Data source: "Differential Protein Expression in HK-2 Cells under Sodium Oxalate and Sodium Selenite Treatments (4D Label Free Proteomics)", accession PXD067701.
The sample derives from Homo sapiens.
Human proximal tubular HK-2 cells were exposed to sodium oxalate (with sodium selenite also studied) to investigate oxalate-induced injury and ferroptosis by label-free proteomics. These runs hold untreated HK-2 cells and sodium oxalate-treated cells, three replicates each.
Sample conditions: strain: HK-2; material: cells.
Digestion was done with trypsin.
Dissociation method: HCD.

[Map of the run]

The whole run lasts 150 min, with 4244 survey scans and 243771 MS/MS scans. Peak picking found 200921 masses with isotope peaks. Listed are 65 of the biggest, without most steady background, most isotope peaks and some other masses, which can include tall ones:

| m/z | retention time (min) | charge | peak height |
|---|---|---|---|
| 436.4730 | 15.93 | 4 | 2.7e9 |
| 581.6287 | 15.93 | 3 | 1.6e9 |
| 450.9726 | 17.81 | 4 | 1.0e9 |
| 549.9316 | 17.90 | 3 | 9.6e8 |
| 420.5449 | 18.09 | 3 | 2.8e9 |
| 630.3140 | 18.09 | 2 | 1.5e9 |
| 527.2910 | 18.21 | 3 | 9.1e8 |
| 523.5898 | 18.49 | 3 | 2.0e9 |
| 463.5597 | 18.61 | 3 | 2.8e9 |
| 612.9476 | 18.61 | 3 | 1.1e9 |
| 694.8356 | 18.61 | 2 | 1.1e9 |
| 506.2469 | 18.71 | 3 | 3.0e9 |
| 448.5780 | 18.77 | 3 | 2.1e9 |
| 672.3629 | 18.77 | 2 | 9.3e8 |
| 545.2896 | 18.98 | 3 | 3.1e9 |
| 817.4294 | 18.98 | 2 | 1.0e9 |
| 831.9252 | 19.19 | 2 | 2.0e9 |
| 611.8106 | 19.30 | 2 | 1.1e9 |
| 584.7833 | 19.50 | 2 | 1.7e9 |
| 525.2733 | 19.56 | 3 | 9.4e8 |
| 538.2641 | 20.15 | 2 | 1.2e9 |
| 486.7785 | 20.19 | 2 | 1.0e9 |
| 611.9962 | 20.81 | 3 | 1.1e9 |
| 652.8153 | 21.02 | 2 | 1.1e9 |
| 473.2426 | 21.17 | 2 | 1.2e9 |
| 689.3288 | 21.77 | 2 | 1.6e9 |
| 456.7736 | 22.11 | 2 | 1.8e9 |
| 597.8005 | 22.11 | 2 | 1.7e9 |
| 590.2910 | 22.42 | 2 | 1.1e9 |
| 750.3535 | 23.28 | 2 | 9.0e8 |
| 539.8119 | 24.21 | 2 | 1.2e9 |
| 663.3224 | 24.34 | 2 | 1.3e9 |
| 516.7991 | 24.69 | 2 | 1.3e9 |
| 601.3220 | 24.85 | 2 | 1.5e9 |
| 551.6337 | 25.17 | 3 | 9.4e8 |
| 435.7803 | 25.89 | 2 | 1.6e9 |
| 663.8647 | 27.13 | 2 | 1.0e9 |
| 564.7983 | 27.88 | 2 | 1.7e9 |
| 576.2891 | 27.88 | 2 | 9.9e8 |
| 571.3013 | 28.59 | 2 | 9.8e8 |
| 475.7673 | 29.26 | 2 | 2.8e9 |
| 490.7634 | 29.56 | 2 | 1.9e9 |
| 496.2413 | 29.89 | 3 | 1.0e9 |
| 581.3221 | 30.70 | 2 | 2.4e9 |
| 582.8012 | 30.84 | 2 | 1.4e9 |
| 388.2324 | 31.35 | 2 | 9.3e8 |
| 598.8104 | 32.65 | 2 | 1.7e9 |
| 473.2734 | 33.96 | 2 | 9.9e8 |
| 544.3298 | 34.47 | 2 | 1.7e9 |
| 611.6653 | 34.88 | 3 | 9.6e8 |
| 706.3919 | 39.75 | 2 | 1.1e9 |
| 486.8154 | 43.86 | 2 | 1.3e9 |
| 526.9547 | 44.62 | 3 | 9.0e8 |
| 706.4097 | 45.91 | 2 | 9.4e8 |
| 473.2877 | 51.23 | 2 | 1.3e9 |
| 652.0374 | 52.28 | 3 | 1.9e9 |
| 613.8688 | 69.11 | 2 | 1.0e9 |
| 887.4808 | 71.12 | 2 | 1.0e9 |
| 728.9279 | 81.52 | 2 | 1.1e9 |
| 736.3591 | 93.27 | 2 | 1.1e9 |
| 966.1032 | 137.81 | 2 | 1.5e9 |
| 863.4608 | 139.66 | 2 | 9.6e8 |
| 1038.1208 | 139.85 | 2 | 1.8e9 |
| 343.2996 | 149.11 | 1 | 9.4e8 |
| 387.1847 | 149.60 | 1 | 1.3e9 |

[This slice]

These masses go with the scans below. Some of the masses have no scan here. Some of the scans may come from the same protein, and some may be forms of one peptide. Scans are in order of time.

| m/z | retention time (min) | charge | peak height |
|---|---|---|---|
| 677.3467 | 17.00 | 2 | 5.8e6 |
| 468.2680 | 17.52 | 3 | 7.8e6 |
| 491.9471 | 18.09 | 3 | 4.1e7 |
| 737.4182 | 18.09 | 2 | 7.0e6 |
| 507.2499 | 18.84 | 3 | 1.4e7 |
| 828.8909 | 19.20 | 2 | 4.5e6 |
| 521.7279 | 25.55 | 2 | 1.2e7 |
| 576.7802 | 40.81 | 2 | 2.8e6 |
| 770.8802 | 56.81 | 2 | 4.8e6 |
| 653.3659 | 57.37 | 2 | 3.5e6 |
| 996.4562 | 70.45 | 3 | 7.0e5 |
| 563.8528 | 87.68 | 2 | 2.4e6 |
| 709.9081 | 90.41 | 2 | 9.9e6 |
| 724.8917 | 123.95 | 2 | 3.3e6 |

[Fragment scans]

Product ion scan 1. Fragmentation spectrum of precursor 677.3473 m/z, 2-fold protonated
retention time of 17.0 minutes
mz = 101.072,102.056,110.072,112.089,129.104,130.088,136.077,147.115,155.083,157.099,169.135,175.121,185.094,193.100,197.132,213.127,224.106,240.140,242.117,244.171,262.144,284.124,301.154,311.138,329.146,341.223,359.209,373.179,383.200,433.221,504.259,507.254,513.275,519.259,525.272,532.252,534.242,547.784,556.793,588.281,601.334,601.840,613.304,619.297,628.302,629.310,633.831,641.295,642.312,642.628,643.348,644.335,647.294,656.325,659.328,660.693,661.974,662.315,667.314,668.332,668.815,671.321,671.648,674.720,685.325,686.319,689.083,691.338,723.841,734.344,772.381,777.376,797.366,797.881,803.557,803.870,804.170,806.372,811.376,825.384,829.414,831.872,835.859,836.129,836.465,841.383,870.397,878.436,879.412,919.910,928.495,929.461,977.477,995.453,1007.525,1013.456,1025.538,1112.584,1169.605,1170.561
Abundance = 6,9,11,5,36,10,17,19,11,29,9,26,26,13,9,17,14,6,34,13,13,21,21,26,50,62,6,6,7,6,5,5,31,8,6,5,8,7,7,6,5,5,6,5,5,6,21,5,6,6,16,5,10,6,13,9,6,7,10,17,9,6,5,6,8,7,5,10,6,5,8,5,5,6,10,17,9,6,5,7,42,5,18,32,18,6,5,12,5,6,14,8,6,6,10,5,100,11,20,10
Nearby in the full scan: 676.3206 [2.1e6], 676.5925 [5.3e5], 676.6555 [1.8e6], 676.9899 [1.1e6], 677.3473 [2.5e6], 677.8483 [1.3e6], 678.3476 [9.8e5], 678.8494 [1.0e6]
Explained peaks: y1+ at 147.115, y2+ at 244.171, y3+ at 341.223, y7+ at 643.348, y8+ at 772.381, y9+ at 829.414, y10+ at 928.495, y11+ at 1025.538, y11++ at 513.275, y12+ at 1112.584, y12++ at 556.793, y13+ at 1169.605, y14++ at 633.831, b2+ at 185.094, b3+ at 242.117, b4+ at 329.146, b6+ at 525.272, b12+ at 1013.456, y1-H2O+ at 129.104, y1-NH3+ at 130.088, y11-H2O+ at 1007.525, y11-H2O++ at 504.259, y12-H2O++ at 547.784, b3-H2O+ at 224.106, b4-H2O+ at 311.138, b6-H2O+ at 507.254, b12-H2O+ at 995.453, a2+ at 157.099, a4+ at 301.154, prec-H2O++ at 668.332, int. PG at 155.083, int. PV-CO at 169.135, int. PV at 197.132, int. PVGE at 383.200, imm. E at 102.056
Hits: {"SPGSPVGEGTGSPPK": 0.99}
Protein: Alpha-adducin (ADD1, P35611)

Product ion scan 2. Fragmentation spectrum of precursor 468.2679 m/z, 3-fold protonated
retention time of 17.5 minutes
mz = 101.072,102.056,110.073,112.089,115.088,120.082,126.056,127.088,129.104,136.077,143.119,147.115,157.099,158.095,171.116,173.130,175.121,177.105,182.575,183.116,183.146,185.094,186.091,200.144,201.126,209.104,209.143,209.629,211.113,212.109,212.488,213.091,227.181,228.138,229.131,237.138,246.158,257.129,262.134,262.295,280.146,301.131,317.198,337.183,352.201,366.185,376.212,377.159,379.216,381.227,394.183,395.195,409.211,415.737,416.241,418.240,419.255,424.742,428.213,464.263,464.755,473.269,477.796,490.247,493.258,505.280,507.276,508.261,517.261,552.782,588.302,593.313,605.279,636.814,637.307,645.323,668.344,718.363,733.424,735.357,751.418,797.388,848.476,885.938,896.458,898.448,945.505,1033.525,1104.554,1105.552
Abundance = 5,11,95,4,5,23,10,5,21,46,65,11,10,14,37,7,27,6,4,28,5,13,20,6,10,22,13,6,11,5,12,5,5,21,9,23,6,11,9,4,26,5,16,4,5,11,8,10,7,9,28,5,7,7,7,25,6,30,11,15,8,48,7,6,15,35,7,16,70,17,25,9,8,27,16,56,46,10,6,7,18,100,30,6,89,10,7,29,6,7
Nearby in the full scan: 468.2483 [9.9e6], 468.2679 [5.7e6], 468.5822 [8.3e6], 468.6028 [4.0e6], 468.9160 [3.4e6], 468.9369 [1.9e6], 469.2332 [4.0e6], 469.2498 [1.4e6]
Explained peaks: y1+ at 147.115, y3+ at 381.227, y7+ at 751.418, y7++ at 376.212, y8+ at 848.476, y8++ at 424.742, y9+ at 945.505, y9++ at 473.269, b2+ at 171.116, y1-H2O+ at 129.104, y8-H2O++ at 415.737, y9-H2O++ at 464.263, y9-NH3++ at 464.755, y10-NH3++ at 508.261, a2+ at 143.119, imm. H at 110.073, y8-H2O++ isotope at 416.241
Hits: {"AVVTSPPPTTAPHK": 0.70, "anything else": 0.30}
Protein: Alpha-adducin (ADD1, P35611), if the peptide is right

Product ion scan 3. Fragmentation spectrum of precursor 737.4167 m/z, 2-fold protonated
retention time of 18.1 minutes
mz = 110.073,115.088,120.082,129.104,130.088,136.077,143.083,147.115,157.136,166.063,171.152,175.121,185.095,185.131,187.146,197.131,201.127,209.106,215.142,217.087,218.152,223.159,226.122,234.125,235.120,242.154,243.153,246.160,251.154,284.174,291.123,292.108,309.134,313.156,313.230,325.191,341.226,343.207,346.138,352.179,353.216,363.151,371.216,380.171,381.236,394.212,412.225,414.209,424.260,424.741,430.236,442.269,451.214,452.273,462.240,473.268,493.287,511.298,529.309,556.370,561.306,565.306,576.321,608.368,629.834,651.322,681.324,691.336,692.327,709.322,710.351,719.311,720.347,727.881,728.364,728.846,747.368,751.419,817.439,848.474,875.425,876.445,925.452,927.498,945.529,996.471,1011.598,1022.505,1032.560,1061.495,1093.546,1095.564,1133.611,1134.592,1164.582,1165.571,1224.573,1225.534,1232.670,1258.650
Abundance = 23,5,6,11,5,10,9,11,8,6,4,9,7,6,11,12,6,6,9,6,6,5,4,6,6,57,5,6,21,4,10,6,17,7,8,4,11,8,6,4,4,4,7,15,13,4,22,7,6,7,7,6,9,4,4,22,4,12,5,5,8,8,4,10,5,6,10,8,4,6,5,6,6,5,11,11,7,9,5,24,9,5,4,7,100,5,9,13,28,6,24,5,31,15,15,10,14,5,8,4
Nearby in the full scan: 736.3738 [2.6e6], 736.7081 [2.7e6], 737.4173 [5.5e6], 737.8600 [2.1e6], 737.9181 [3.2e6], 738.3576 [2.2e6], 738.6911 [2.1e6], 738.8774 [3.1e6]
Explained peaks: y1+ at 147.115, y2+ at 284.174, y7+ at 751.419, y8+ at 848.474, y8++ at 424.741, y9+ at 945.529, y9++ at 473.268, y10+ at 1032.560, y11+ at 1133.611, y12+ at 1232.670, b2+ at 143.083, b3+ at 242.154, b4+ at 341.226, b5+ at 442.269, b6+ at 529.309, y1-H2O+ at 129.104, y1-NH3+ at 130.088, b5-H2O+ at 424.260, b6-H2O+ at 511.298, a2+ at 115.088, a4+ at 313.230, int. PPPTTA at 565.306, imm. H at 110.073
Hits: {"AAVVTSPPPTTAPHK": 0.99}
Protein: Alpha-adducin (ADD1, P35611)

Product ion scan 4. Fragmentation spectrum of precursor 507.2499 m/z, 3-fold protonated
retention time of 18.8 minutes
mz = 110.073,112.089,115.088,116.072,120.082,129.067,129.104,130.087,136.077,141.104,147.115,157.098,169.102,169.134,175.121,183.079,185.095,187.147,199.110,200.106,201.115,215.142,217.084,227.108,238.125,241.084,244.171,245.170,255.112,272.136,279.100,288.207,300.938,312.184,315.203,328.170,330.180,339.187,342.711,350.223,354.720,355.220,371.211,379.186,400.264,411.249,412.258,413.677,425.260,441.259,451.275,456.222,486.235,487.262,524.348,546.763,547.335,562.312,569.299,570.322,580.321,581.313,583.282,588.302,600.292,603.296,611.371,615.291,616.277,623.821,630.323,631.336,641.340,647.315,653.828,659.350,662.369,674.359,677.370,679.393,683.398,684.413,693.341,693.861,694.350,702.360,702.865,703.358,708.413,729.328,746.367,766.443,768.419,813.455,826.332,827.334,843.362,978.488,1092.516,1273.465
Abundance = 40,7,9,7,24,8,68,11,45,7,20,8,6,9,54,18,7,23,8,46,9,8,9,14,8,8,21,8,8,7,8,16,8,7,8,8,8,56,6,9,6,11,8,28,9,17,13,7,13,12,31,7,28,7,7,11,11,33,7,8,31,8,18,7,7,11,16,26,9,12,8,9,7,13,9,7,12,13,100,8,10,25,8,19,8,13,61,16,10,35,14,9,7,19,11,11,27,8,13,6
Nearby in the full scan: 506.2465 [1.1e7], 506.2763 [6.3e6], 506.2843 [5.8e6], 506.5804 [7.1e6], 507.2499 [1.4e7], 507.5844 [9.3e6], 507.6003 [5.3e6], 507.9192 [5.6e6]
Explained peaks: y1+ at 175.121, y2+ at 288.207, y3+ at 451.275, y4+ at 580.321, y5+ at 677.370, y5++ at 339.187, y11++ at 702.865, b2+ at 272.136, b3+ at 371.211, b4+ at 486.235, b5+ at 615.291, b6+ at 729.328, b7+ at 843.362, y4-H2O+ at 562.312, y5-H2O+ at 659.350, y5-H2O++ at 330.180, y10-NH3++ at 616.277, y11-H2O++ at 693.861, y11-NH3++ at 694.350, b2-NH3+ at 255.112, b7-NH3+ at 826.332, b7-NH3++ at 413.677, imm. R-NH3 at 112.089, imm. Y at 136.077, b7-NH3+ isotope at 827.334
Hits: {"DRVDENNPEYLR": 0.99}
Protein: Alpha-adducin (ADD1, P35611)

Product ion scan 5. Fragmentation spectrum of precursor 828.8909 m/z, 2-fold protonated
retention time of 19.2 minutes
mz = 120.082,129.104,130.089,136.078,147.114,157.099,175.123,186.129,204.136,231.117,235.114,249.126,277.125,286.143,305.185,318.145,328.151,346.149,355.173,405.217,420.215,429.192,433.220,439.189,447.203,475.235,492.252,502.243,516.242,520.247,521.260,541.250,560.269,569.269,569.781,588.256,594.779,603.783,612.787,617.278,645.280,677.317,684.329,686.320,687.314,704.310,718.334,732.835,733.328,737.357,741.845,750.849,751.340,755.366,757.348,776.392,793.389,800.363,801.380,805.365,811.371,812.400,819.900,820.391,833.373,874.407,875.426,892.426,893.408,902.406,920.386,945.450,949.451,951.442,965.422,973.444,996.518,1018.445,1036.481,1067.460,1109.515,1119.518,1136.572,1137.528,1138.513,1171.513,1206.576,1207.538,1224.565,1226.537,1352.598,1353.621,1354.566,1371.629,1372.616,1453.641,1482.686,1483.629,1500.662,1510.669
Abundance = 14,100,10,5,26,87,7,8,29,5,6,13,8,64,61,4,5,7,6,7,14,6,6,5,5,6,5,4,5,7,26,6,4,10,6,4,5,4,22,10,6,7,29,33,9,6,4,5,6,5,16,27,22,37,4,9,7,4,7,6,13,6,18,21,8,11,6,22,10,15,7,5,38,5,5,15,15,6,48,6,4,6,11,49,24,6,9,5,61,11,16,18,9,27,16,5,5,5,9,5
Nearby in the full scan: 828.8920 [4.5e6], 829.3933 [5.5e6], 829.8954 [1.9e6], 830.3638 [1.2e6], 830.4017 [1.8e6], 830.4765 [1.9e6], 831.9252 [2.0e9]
Explained peaks: y1+ at 147.114, y2+ at 204.136, y3+ at 305.185, y4+ at 420.215, y5+ at 521.260, y6+ at 684.329, y7+ at 755.366, y8+ at 892.426, y9+ at 949.451, y10+ at 1036.481, y11+ at 1137.528, y11++ at 569.269, y12+ at 1224.565, y12++ at 612.787, y13+ at 1371.629, y13++ at 686.320, y14+ at 1500.662, y14++ at 750.849, b2+ at 157.099, b3+ at 286.143, b5+ at 520.247, b9+ at 902.406, b10+ at 973.444, b13+ at 1352.598, b14+ at 1453.641, b15+ at 1510.669, y1-NH3+ at 130.089, y7-H2O+ at 737.357, y8-H2O+ at 874.407, y11-H2O+ at 1119.518, y11-H2O++ at 560.269, y12-NH3+ at 1207.538, y12-H2O++ at 603.783, y13-H2O+ at 1353.621, y13-H2O++ at 677.317, y14-H2O++ at 741.845, b5-H2O+ at 502.243, a2+ at 129.104, a5+ at 492.252, a10+ at 945.450, int. GHAY at 429.192, imm. F at 120.082, imm. Y at 136.078
Hits: {"GVEFSTSGHAYTDTGK": 0.99}
Protein: Non-selective voltage-gated ion channel VDAC3 (VDAC3, Q9Y277)

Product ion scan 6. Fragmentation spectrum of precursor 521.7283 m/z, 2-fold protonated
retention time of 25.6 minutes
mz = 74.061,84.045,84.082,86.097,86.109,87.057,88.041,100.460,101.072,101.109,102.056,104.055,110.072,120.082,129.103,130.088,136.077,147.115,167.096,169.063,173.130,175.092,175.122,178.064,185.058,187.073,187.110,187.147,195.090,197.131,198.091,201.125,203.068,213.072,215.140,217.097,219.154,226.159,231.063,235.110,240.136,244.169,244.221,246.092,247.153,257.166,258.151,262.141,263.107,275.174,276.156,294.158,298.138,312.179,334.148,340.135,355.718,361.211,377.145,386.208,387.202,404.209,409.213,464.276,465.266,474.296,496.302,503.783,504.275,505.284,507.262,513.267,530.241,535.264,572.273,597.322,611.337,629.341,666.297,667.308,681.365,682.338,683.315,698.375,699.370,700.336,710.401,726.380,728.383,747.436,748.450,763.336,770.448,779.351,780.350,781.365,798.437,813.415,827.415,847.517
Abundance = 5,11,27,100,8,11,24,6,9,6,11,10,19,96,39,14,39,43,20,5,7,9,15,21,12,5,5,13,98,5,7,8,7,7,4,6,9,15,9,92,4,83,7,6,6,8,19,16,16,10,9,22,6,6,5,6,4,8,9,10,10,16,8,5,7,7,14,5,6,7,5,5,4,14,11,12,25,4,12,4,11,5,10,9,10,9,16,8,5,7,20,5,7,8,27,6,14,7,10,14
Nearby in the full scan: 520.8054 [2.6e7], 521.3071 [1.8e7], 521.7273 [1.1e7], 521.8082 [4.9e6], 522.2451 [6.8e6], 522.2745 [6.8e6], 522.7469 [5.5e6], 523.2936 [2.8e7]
Explained peaks: y1+ at 147.115, y2+ at 275.174, y3+ at 404.209, y4+ at 535.264, y5+ at 666.297, y6+ at 780.350, b2+ at 263.107, b3+ at 377.145, y1-H2O+ at 129.103, y1-NH3+ at 130.088, y2-H2O+ at 257.166, y2-NH3+ at 258.151, y3-H2O+ at 386.208, y6-NH3+ at 763.336, a1+ at 88.041, a2+ at 235.110, imm. E-H2O at 84.045, imm. K-NH3 at 84.082, imm. N at 87.057, imm. Q at 101.072, imm. K at 101.109, imm. E at 102.056, imm. M at 104.055, imm. F at 120.082
Hits: {"DFNMMEQK": 0.90}
Protein: Alpha-adducin (ADD1, P35611)

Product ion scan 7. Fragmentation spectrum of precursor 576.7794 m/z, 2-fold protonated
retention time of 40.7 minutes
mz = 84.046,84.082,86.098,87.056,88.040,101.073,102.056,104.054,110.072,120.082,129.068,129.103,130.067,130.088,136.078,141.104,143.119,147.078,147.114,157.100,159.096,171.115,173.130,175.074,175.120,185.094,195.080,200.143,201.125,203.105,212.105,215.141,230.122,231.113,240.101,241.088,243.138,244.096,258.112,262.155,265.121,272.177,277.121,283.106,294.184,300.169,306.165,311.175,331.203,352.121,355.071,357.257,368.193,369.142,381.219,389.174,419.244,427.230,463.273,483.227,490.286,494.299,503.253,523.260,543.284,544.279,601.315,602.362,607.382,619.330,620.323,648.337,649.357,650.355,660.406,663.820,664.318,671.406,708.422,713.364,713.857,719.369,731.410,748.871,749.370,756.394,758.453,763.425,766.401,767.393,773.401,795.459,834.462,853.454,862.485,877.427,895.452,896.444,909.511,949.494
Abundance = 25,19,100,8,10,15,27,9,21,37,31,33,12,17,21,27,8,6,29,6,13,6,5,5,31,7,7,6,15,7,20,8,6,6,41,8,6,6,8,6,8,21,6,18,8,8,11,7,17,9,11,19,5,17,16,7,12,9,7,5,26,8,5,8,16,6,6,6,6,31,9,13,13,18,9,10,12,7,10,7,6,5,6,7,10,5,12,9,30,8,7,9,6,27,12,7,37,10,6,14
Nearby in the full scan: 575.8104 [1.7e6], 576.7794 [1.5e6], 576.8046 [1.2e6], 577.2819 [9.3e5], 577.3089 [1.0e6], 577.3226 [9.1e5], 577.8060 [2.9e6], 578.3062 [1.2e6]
Explained peaks: y1+ at 175.120, y2+ at 306.165, y3+ at 419.244, y4+ at 490.286, y5+ at 619.330, y6+ at 766.401, y7+ at 895.452, b2+ at 258.112, y5-H2O+ at 601.315, y6-NH3+ at 749.370, y7-H2O+ at 877.427, y8-H2O++ at 503.253, b2-H2O+ at 240.101, b2-NH3+ at 241.088, b3-H2O+ at 369.142, a1+ at 102.056, imm. E-H2O at 84.046, imm. L/I at 86.098, imm. Q at 101.073, imm. M at 104.054, imm. F at 120.082
Hits: {"EQEFEALMR": 0.99}
Protein: Alpha-adducin (ADD1, P35611)

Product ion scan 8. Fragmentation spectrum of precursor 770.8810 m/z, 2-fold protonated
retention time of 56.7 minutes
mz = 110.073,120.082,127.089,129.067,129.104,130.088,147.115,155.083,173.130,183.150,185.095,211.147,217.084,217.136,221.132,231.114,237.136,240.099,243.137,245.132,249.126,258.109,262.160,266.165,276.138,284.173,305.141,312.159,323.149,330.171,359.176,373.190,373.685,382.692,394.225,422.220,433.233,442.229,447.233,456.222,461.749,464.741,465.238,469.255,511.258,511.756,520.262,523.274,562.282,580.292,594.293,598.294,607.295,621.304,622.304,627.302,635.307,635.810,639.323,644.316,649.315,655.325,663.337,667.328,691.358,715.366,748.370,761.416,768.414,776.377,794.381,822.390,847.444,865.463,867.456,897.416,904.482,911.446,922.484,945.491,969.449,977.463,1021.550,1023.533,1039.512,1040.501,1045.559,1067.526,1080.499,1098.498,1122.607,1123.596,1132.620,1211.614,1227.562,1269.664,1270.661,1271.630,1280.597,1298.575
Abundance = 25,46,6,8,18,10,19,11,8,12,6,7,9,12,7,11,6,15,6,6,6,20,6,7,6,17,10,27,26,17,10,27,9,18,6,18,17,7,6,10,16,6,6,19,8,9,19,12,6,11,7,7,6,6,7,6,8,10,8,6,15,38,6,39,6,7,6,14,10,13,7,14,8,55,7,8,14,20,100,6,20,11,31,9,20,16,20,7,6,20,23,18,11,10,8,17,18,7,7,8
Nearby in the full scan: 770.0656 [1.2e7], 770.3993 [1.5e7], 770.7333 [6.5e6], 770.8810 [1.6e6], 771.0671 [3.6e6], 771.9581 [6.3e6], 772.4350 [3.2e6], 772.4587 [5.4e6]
Explained peaks: y1+ at 147.115, y5+ at 607.295, y7+ at 822.390, y8+ at 969.449, y9+ at 1098.498, b2+ at 217.084, b3+ at 330.171, y1-H2O+ at 129.104, y1-NH3+ at 130.088, y6-H2O++ at 359.176, y9-H2O+ at 1080.499, b3-H2O+ at 312.159, imm. F at 120.082
Hits: {"DTILEFSQNMNTK": 0.90}
Protein: Exportin-1 (XPO1, O14980)

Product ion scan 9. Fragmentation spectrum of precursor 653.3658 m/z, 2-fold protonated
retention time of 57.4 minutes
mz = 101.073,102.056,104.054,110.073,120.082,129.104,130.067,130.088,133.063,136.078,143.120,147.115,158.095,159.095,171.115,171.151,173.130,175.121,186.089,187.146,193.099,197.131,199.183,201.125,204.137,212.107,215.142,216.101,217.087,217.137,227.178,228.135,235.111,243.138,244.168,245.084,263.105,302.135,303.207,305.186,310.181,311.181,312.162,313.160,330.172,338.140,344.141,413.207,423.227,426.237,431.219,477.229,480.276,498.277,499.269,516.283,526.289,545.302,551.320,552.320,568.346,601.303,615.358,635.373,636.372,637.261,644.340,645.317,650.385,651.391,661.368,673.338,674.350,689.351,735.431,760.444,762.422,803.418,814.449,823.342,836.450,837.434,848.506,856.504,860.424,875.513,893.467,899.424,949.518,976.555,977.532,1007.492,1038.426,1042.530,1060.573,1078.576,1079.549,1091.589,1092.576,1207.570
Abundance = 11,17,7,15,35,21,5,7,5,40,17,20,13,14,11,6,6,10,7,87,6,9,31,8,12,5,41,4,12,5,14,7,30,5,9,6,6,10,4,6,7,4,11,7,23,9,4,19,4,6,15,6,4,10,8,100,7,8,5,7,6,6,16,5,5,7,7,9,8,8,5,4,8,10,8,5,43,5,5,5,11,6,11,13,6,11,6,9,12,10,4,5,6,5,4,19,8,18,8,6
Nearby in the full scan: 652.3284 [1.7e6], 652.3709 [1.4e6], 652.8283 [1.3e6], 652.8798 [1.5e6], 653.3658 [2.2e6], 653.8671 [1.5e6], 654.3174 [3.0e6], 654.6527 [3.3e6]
Explained peaks: y1+ at 147.115, y2+ at 204.137, y3+ at 305.186, y5+ at 516.283, y6+ at 615.358, y7+ at 762.422, y8+ at 875.513, y9+ at 976.555, y10+ at 1091.589, b2+ at 215.142, b3+ at 330.172, b4+ at 431.219, y1-H2O+ at 129.104, y1-NH3+ at 130.088, y5-H2O+ at 498.277, y9-NH3++ at 480.276, b2-H2O+ at 197.131, b3-H2O+ at 312.162, b4-H2O+ at 413.207, b5-H2O+ at 526.289, a2+ at 187.146, int. PN at 212.107, int. NT at 216.101, int. DT at 217.087, imm. F at 120.082
Hits: {"TLDTIFVPNTGK": 0.99}
Protein: Non-selective voltage-gated ion channel VDAC3 (VDAC3, Q9Y277)

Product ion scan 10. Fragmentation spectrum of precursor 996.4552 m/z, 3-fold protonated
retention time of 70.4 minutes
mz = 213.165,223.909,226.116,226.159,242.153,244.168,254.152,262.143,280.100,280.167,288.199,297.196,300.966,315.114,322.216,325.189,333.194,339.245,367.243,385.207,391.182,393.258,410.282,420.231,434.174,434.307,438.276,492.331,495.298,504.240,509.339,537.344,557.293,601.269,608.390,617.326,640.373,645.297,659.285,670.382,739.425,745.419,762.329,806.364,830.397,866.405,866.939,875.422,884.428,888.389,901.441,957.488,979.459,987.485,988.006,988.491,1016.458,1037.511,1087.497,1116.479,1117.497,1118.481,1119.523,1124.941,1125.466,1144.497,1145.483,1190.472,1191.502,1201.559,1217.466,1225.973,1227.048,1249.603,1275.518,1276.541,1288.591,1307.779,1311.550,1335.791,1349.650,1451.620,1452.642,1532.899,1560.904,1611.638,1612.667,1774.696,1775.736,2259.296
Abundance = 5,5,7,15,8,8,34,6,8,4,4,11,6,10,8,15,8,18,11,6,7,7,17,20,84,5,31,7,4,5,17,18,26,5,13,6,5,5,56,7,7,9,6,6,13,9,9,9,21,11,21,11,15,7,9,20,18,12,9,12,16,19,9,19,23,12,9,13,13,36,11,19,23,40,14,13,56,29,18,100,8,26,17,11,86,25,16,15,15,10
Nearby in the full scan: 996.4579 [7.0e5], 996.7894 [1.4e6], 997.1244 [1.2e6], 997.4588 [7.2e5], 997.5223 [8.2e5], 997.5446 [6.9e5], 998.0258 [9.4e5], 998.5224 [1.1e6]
Explained peaks: y2+ at 333.194, y3+ at 420.231, y4+ at 557.293, y6+ at 830.397, y7+ at 901.441, y8+ at 1016.458, y9+ at 1087.497, y11+ at 1201.559, y11++ at 601.269, y12+ at 1288.591, y13+ at 1451.620, y14+ at 1611.638, y20++ at 1124.941, y21++ at 1190.472, y22++ at 1225.973, y23++ at 1275.518, b3+ at 254.152, b5+ at 438.276, b6+ at 537.344, b8+ at 739.425, y22-NH3++ at 1217.466, a3+ at 226.159
Hits: {"GPVLAVAMGSNSEYC[Carbamidomethyl]YSGGADAC[Carbamidomethyl]IHSWK": 0.98}
Protein: Striatin-4 (STRN4, Q9NRL3)

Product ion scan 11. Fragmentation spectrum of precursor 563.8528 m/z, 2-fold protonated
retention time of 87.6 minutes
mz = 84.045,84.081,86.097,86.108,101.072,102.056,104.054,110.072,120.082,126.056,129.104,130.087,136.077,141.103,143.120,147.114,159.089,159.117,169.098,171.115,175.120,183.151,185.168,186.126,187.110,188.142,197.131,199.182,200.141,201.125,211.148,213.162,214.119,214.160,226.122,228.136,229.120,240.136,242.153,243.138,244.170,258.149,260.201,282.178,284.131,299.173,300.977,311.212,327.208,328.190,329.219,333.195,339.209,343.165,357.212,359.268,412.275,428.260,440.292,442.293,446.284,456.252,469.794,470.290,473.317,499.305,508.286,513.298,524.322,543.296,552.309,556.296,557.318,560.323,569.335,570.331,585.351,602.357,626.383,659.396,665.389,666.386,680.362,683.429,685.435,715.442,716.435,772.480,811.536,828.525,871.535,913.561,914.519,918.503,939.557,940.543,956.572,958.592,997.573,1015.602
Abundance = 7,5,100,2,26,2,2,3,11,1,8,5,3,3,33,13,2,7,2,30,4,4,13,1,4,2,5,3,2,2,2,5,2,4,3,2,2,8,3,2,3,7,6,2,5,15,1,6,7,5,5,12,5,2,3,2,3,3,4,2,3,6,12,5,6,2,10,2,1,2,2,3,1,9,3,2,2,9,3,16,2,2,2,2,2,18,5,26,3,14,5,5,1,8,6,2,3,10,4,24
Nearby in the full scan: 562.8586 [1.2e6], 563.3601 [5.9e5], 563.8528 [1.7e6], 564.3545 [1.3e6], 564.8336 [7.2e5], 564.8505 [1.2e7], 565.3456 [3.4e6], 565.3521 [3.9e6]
Explained peaks: y1+ at 147.114, y2+ at 260.201, y3+ at 359.268, y4+ at 473.317, y5+ at 602.357, y6+ at 715.442, y7+ at 828.525, y8+ at 956.572, b2+ at 171.115, b3+ at 299.173, y1-H2O+ at 129.104, y1-NH3+ at 130.087, y8-NH3+ at 939.557, y8-H2O++ at 469.794, y8-NH3++ at 470.290, a2+ at 143.120, int. NVI at 327.208, int. ENV at 343.165, int. LENV at 456.252, imm. E-H2O at 84.045, imm. K-NH3 at 84.081, imm. L/I at 86.097, imm. Q at 101.072, imm. E at 102.056
Hits: {"GLQILENVIK": 0.99}
Protein: Exportin-1 (XPO1, O14980)

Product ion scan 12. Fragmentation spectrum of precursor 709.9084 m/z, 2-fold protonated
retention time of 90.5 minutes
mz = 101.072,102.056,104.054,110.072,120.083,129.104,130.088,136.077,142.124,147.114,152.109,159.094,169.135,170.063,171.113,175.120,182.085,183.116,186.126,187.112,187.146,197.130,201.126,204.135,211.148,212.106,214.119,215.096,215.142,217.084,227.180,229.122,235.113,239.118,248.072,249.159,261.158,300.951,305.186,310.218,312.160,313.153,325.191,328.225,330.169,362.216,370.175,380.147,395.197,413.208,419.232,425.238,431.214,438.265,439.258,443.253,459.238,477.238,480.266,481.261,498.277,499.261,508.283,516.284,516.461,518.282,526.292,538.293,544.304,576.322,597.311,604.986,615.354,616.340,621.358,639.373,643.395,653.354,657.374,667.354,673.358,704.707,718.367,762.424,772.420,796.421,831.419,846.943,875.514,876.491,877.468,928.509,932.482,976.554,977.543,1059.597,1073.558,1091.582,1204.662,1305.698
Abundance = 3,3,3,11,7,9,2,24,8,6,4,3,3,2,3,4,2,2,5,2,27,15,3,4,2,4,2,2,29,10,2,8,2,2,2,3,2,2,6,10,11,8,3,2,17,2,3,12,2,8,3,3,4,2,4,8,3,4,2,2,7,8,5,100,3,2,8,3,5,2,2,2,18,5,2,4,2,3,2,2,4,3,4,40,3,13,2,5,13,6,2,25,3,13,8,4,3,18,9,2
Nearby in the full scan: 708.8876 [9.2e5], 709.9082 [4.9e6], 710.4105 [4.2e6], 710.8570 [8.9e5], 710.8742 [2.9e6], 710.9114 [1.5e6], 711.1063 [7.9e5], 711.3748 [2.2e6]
Compared with scan 9, the neutral mass is about 113.09 Da heavier. Recurring here: scan 9's y2+, y3+, y5+, y6+, y7+, y8+, y9+ and y10+. Moved by the same mass: scan 9's b2+ to 328.225 (b3+ here), b3+ to 443.253 (b4+ here), b4+ to 544.304 (b5+ here).
Explained peaks: y1+ at 147.114, y2+ at 204.135, y3+ at 305.186, y4+ at 419.232, y5+ at 516.284, y6+ at 615.354, y7+ at 762.424, y8+ at 875.514, y8++ at 438.265, y9+ at 976.554, y10+ at 1091.582, y11+ at 1204.662, y12+ at 1305.698, y12++ at 653.354, b2+ at 215.142, b3+ at 328.225, b4+ at 443.253, b5+ at 544.304, b6+ at 657.374, y1-H2O+ at 129.104, y1-NH3+ at 130.088, y2-H2O+ at 186.126, y2-NH3+ at 187.112, y5-H2O+ at 498.277, y5-NH3+ at 499.261, y9-NH3++ at 480.266, y10-H2O+ at 1073.558, b2-H2O+ at 197.130, b3-H2O+ at 310.218, b4-H2O+ at 425.238, b5-H2O+ at 526.292, b6-H2O+ at 639.373, a2+ at 187.146, int. LD-CO at 201.126, int. PN at 212.106, int. DT at 217.084, int. LD at 229.122, int. TLD-H2O at 312.160, int. PNT at 313.153, int. TLD at 330.169, int. PNTG at 370.175, int. TLDT at 431.214, int. DTIF at 477.238, imm. F at 120.083
Hits: {"LTLDTIFVPNTGK": 0.99}
Protein: Non-selective voltage-gated ion channel VDAC3 (VDAC3, Q9Y277)

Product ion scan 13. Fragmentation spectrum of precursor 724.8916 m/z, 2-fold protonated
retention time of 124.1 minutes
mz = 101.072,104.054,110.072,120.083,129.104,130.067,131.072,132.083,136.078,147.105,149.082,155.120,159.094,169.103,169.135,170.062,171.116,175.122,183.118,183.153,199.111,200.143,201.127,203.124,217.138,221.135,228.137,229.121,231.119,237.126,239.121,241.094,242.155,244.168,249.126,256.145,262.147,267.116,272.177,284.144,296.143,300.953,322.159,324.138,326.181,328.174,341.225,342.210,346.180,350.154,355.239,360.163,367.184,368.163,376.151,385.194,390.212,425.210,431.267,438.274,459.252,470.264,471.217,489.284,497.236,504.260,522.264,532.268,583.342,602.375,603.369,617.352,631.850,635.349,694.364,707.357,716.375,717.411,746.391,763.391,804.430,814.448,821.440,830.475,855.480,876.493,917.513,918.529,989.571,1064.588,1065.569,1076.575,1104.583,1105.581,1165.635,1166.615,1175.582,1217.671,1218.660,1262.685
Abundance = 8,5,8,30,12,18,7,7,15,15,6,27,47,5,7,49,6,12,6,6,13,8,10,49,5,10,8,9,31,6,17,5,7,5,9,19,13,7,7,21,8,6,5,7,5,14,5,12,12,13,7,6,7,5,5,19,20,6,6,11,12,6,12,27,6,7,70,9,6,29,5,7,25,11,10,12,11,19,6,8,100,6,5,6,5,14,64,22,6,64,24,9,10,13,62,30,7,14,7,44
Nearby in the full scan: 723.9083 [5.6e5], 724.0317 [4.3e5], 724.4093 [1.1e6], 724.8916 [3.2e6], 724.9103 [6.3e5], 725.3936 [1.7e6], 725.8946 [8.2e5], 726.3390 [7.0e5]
Explained peaks: y1+ at 175.122, y4+ at 390.212, y5+ at 489.284, y6+ at 602.375, y7+ at 717.411, y8+ at 804.430, y9+ at 917.513, y9++ at 459.252, y10+ at 1064.588, y11+ at 1165.635, y12+ at 1262.685, y12++ at 631.850, b2+ at 284.144, b3+ at 385.194, b4+ at 532.268, b3-H2O+ at 367.184, a2+ at 256.145, prec-NH3++ at 716.375, int. VGA at 228.137, int. IVGA at 341.225, int. PTF at 346.180, imm. F at 120.083, imm. W at 159.094
Hits: {"WPTFISDIVGASR": 0.99}
Protein: Exportin-1 (XPO1, O14980)

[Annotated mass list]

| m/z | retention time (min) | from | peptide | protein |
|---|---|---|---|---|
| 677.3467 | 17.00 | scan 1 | SPGSPVGEGTGSPPK | ADD1 |
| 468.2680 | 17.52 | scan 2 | AVVTSPPPTTAPHK (uncertain) | ADD1, if the peptide is right |
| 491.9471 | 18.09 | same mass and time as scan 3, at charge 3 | AAVVTSPPPTTAPHK | ADD1 |
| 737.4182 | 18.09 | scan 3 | AAVVTSPPPTTAPHK | ADD1 |
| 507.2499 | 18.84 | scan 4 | DRVDENNPEYLR | ADD1 |
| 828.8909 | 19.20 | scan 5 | GVEFSTSGHAYTDTGK | VDAC3 |
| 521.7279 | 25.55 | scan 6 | DFNMMEQK | ADD1 |
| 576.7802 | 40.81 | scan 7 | EQEFEALMR | ADD1 |
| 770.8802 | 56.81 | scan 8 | DTILEFSQNMNTK | XPO1 |
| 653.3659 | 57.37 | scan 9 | TLDTIFVPNTGK | VDAC3 |
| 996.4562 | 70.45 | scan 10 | GPVLAVAMGSNSEYC[Carbamidomethyl]YSGGADAC[Carbamidomethyl]IHSWK | STRN4 |
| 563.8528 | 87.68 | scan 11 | GLQILENVIK | XPO1 |
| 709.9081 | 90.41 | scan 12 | LTLDTIFVPNTGK | VDAC3 |
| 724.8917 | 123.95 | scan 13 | WPTFISDIVGASR | XPO1 |

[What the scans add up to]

- Scans 1, 3, 4, 6 and 7: 5 peptides of Alpha-adducin (ADD1, P35611). These scans cover residues 7-21, 26-37, 48-55, 355-369 and 374-382 of its 737 residues. Scan 2 may belong here too.
- Scans 5, 9 and 12: 3 peptides of Non-selective voltage-gated ion channel VDAC3 (VDAC3, Q9Y277). These scans cover residues 38-53 and 97-109 of its 283 residues.
- Scans 8, 11 and 13: 3 peptides of Exportin-1 (XPO1, O14980). These scans cover residues 64-76, 79-88 and 146-158 of its 1071 residues.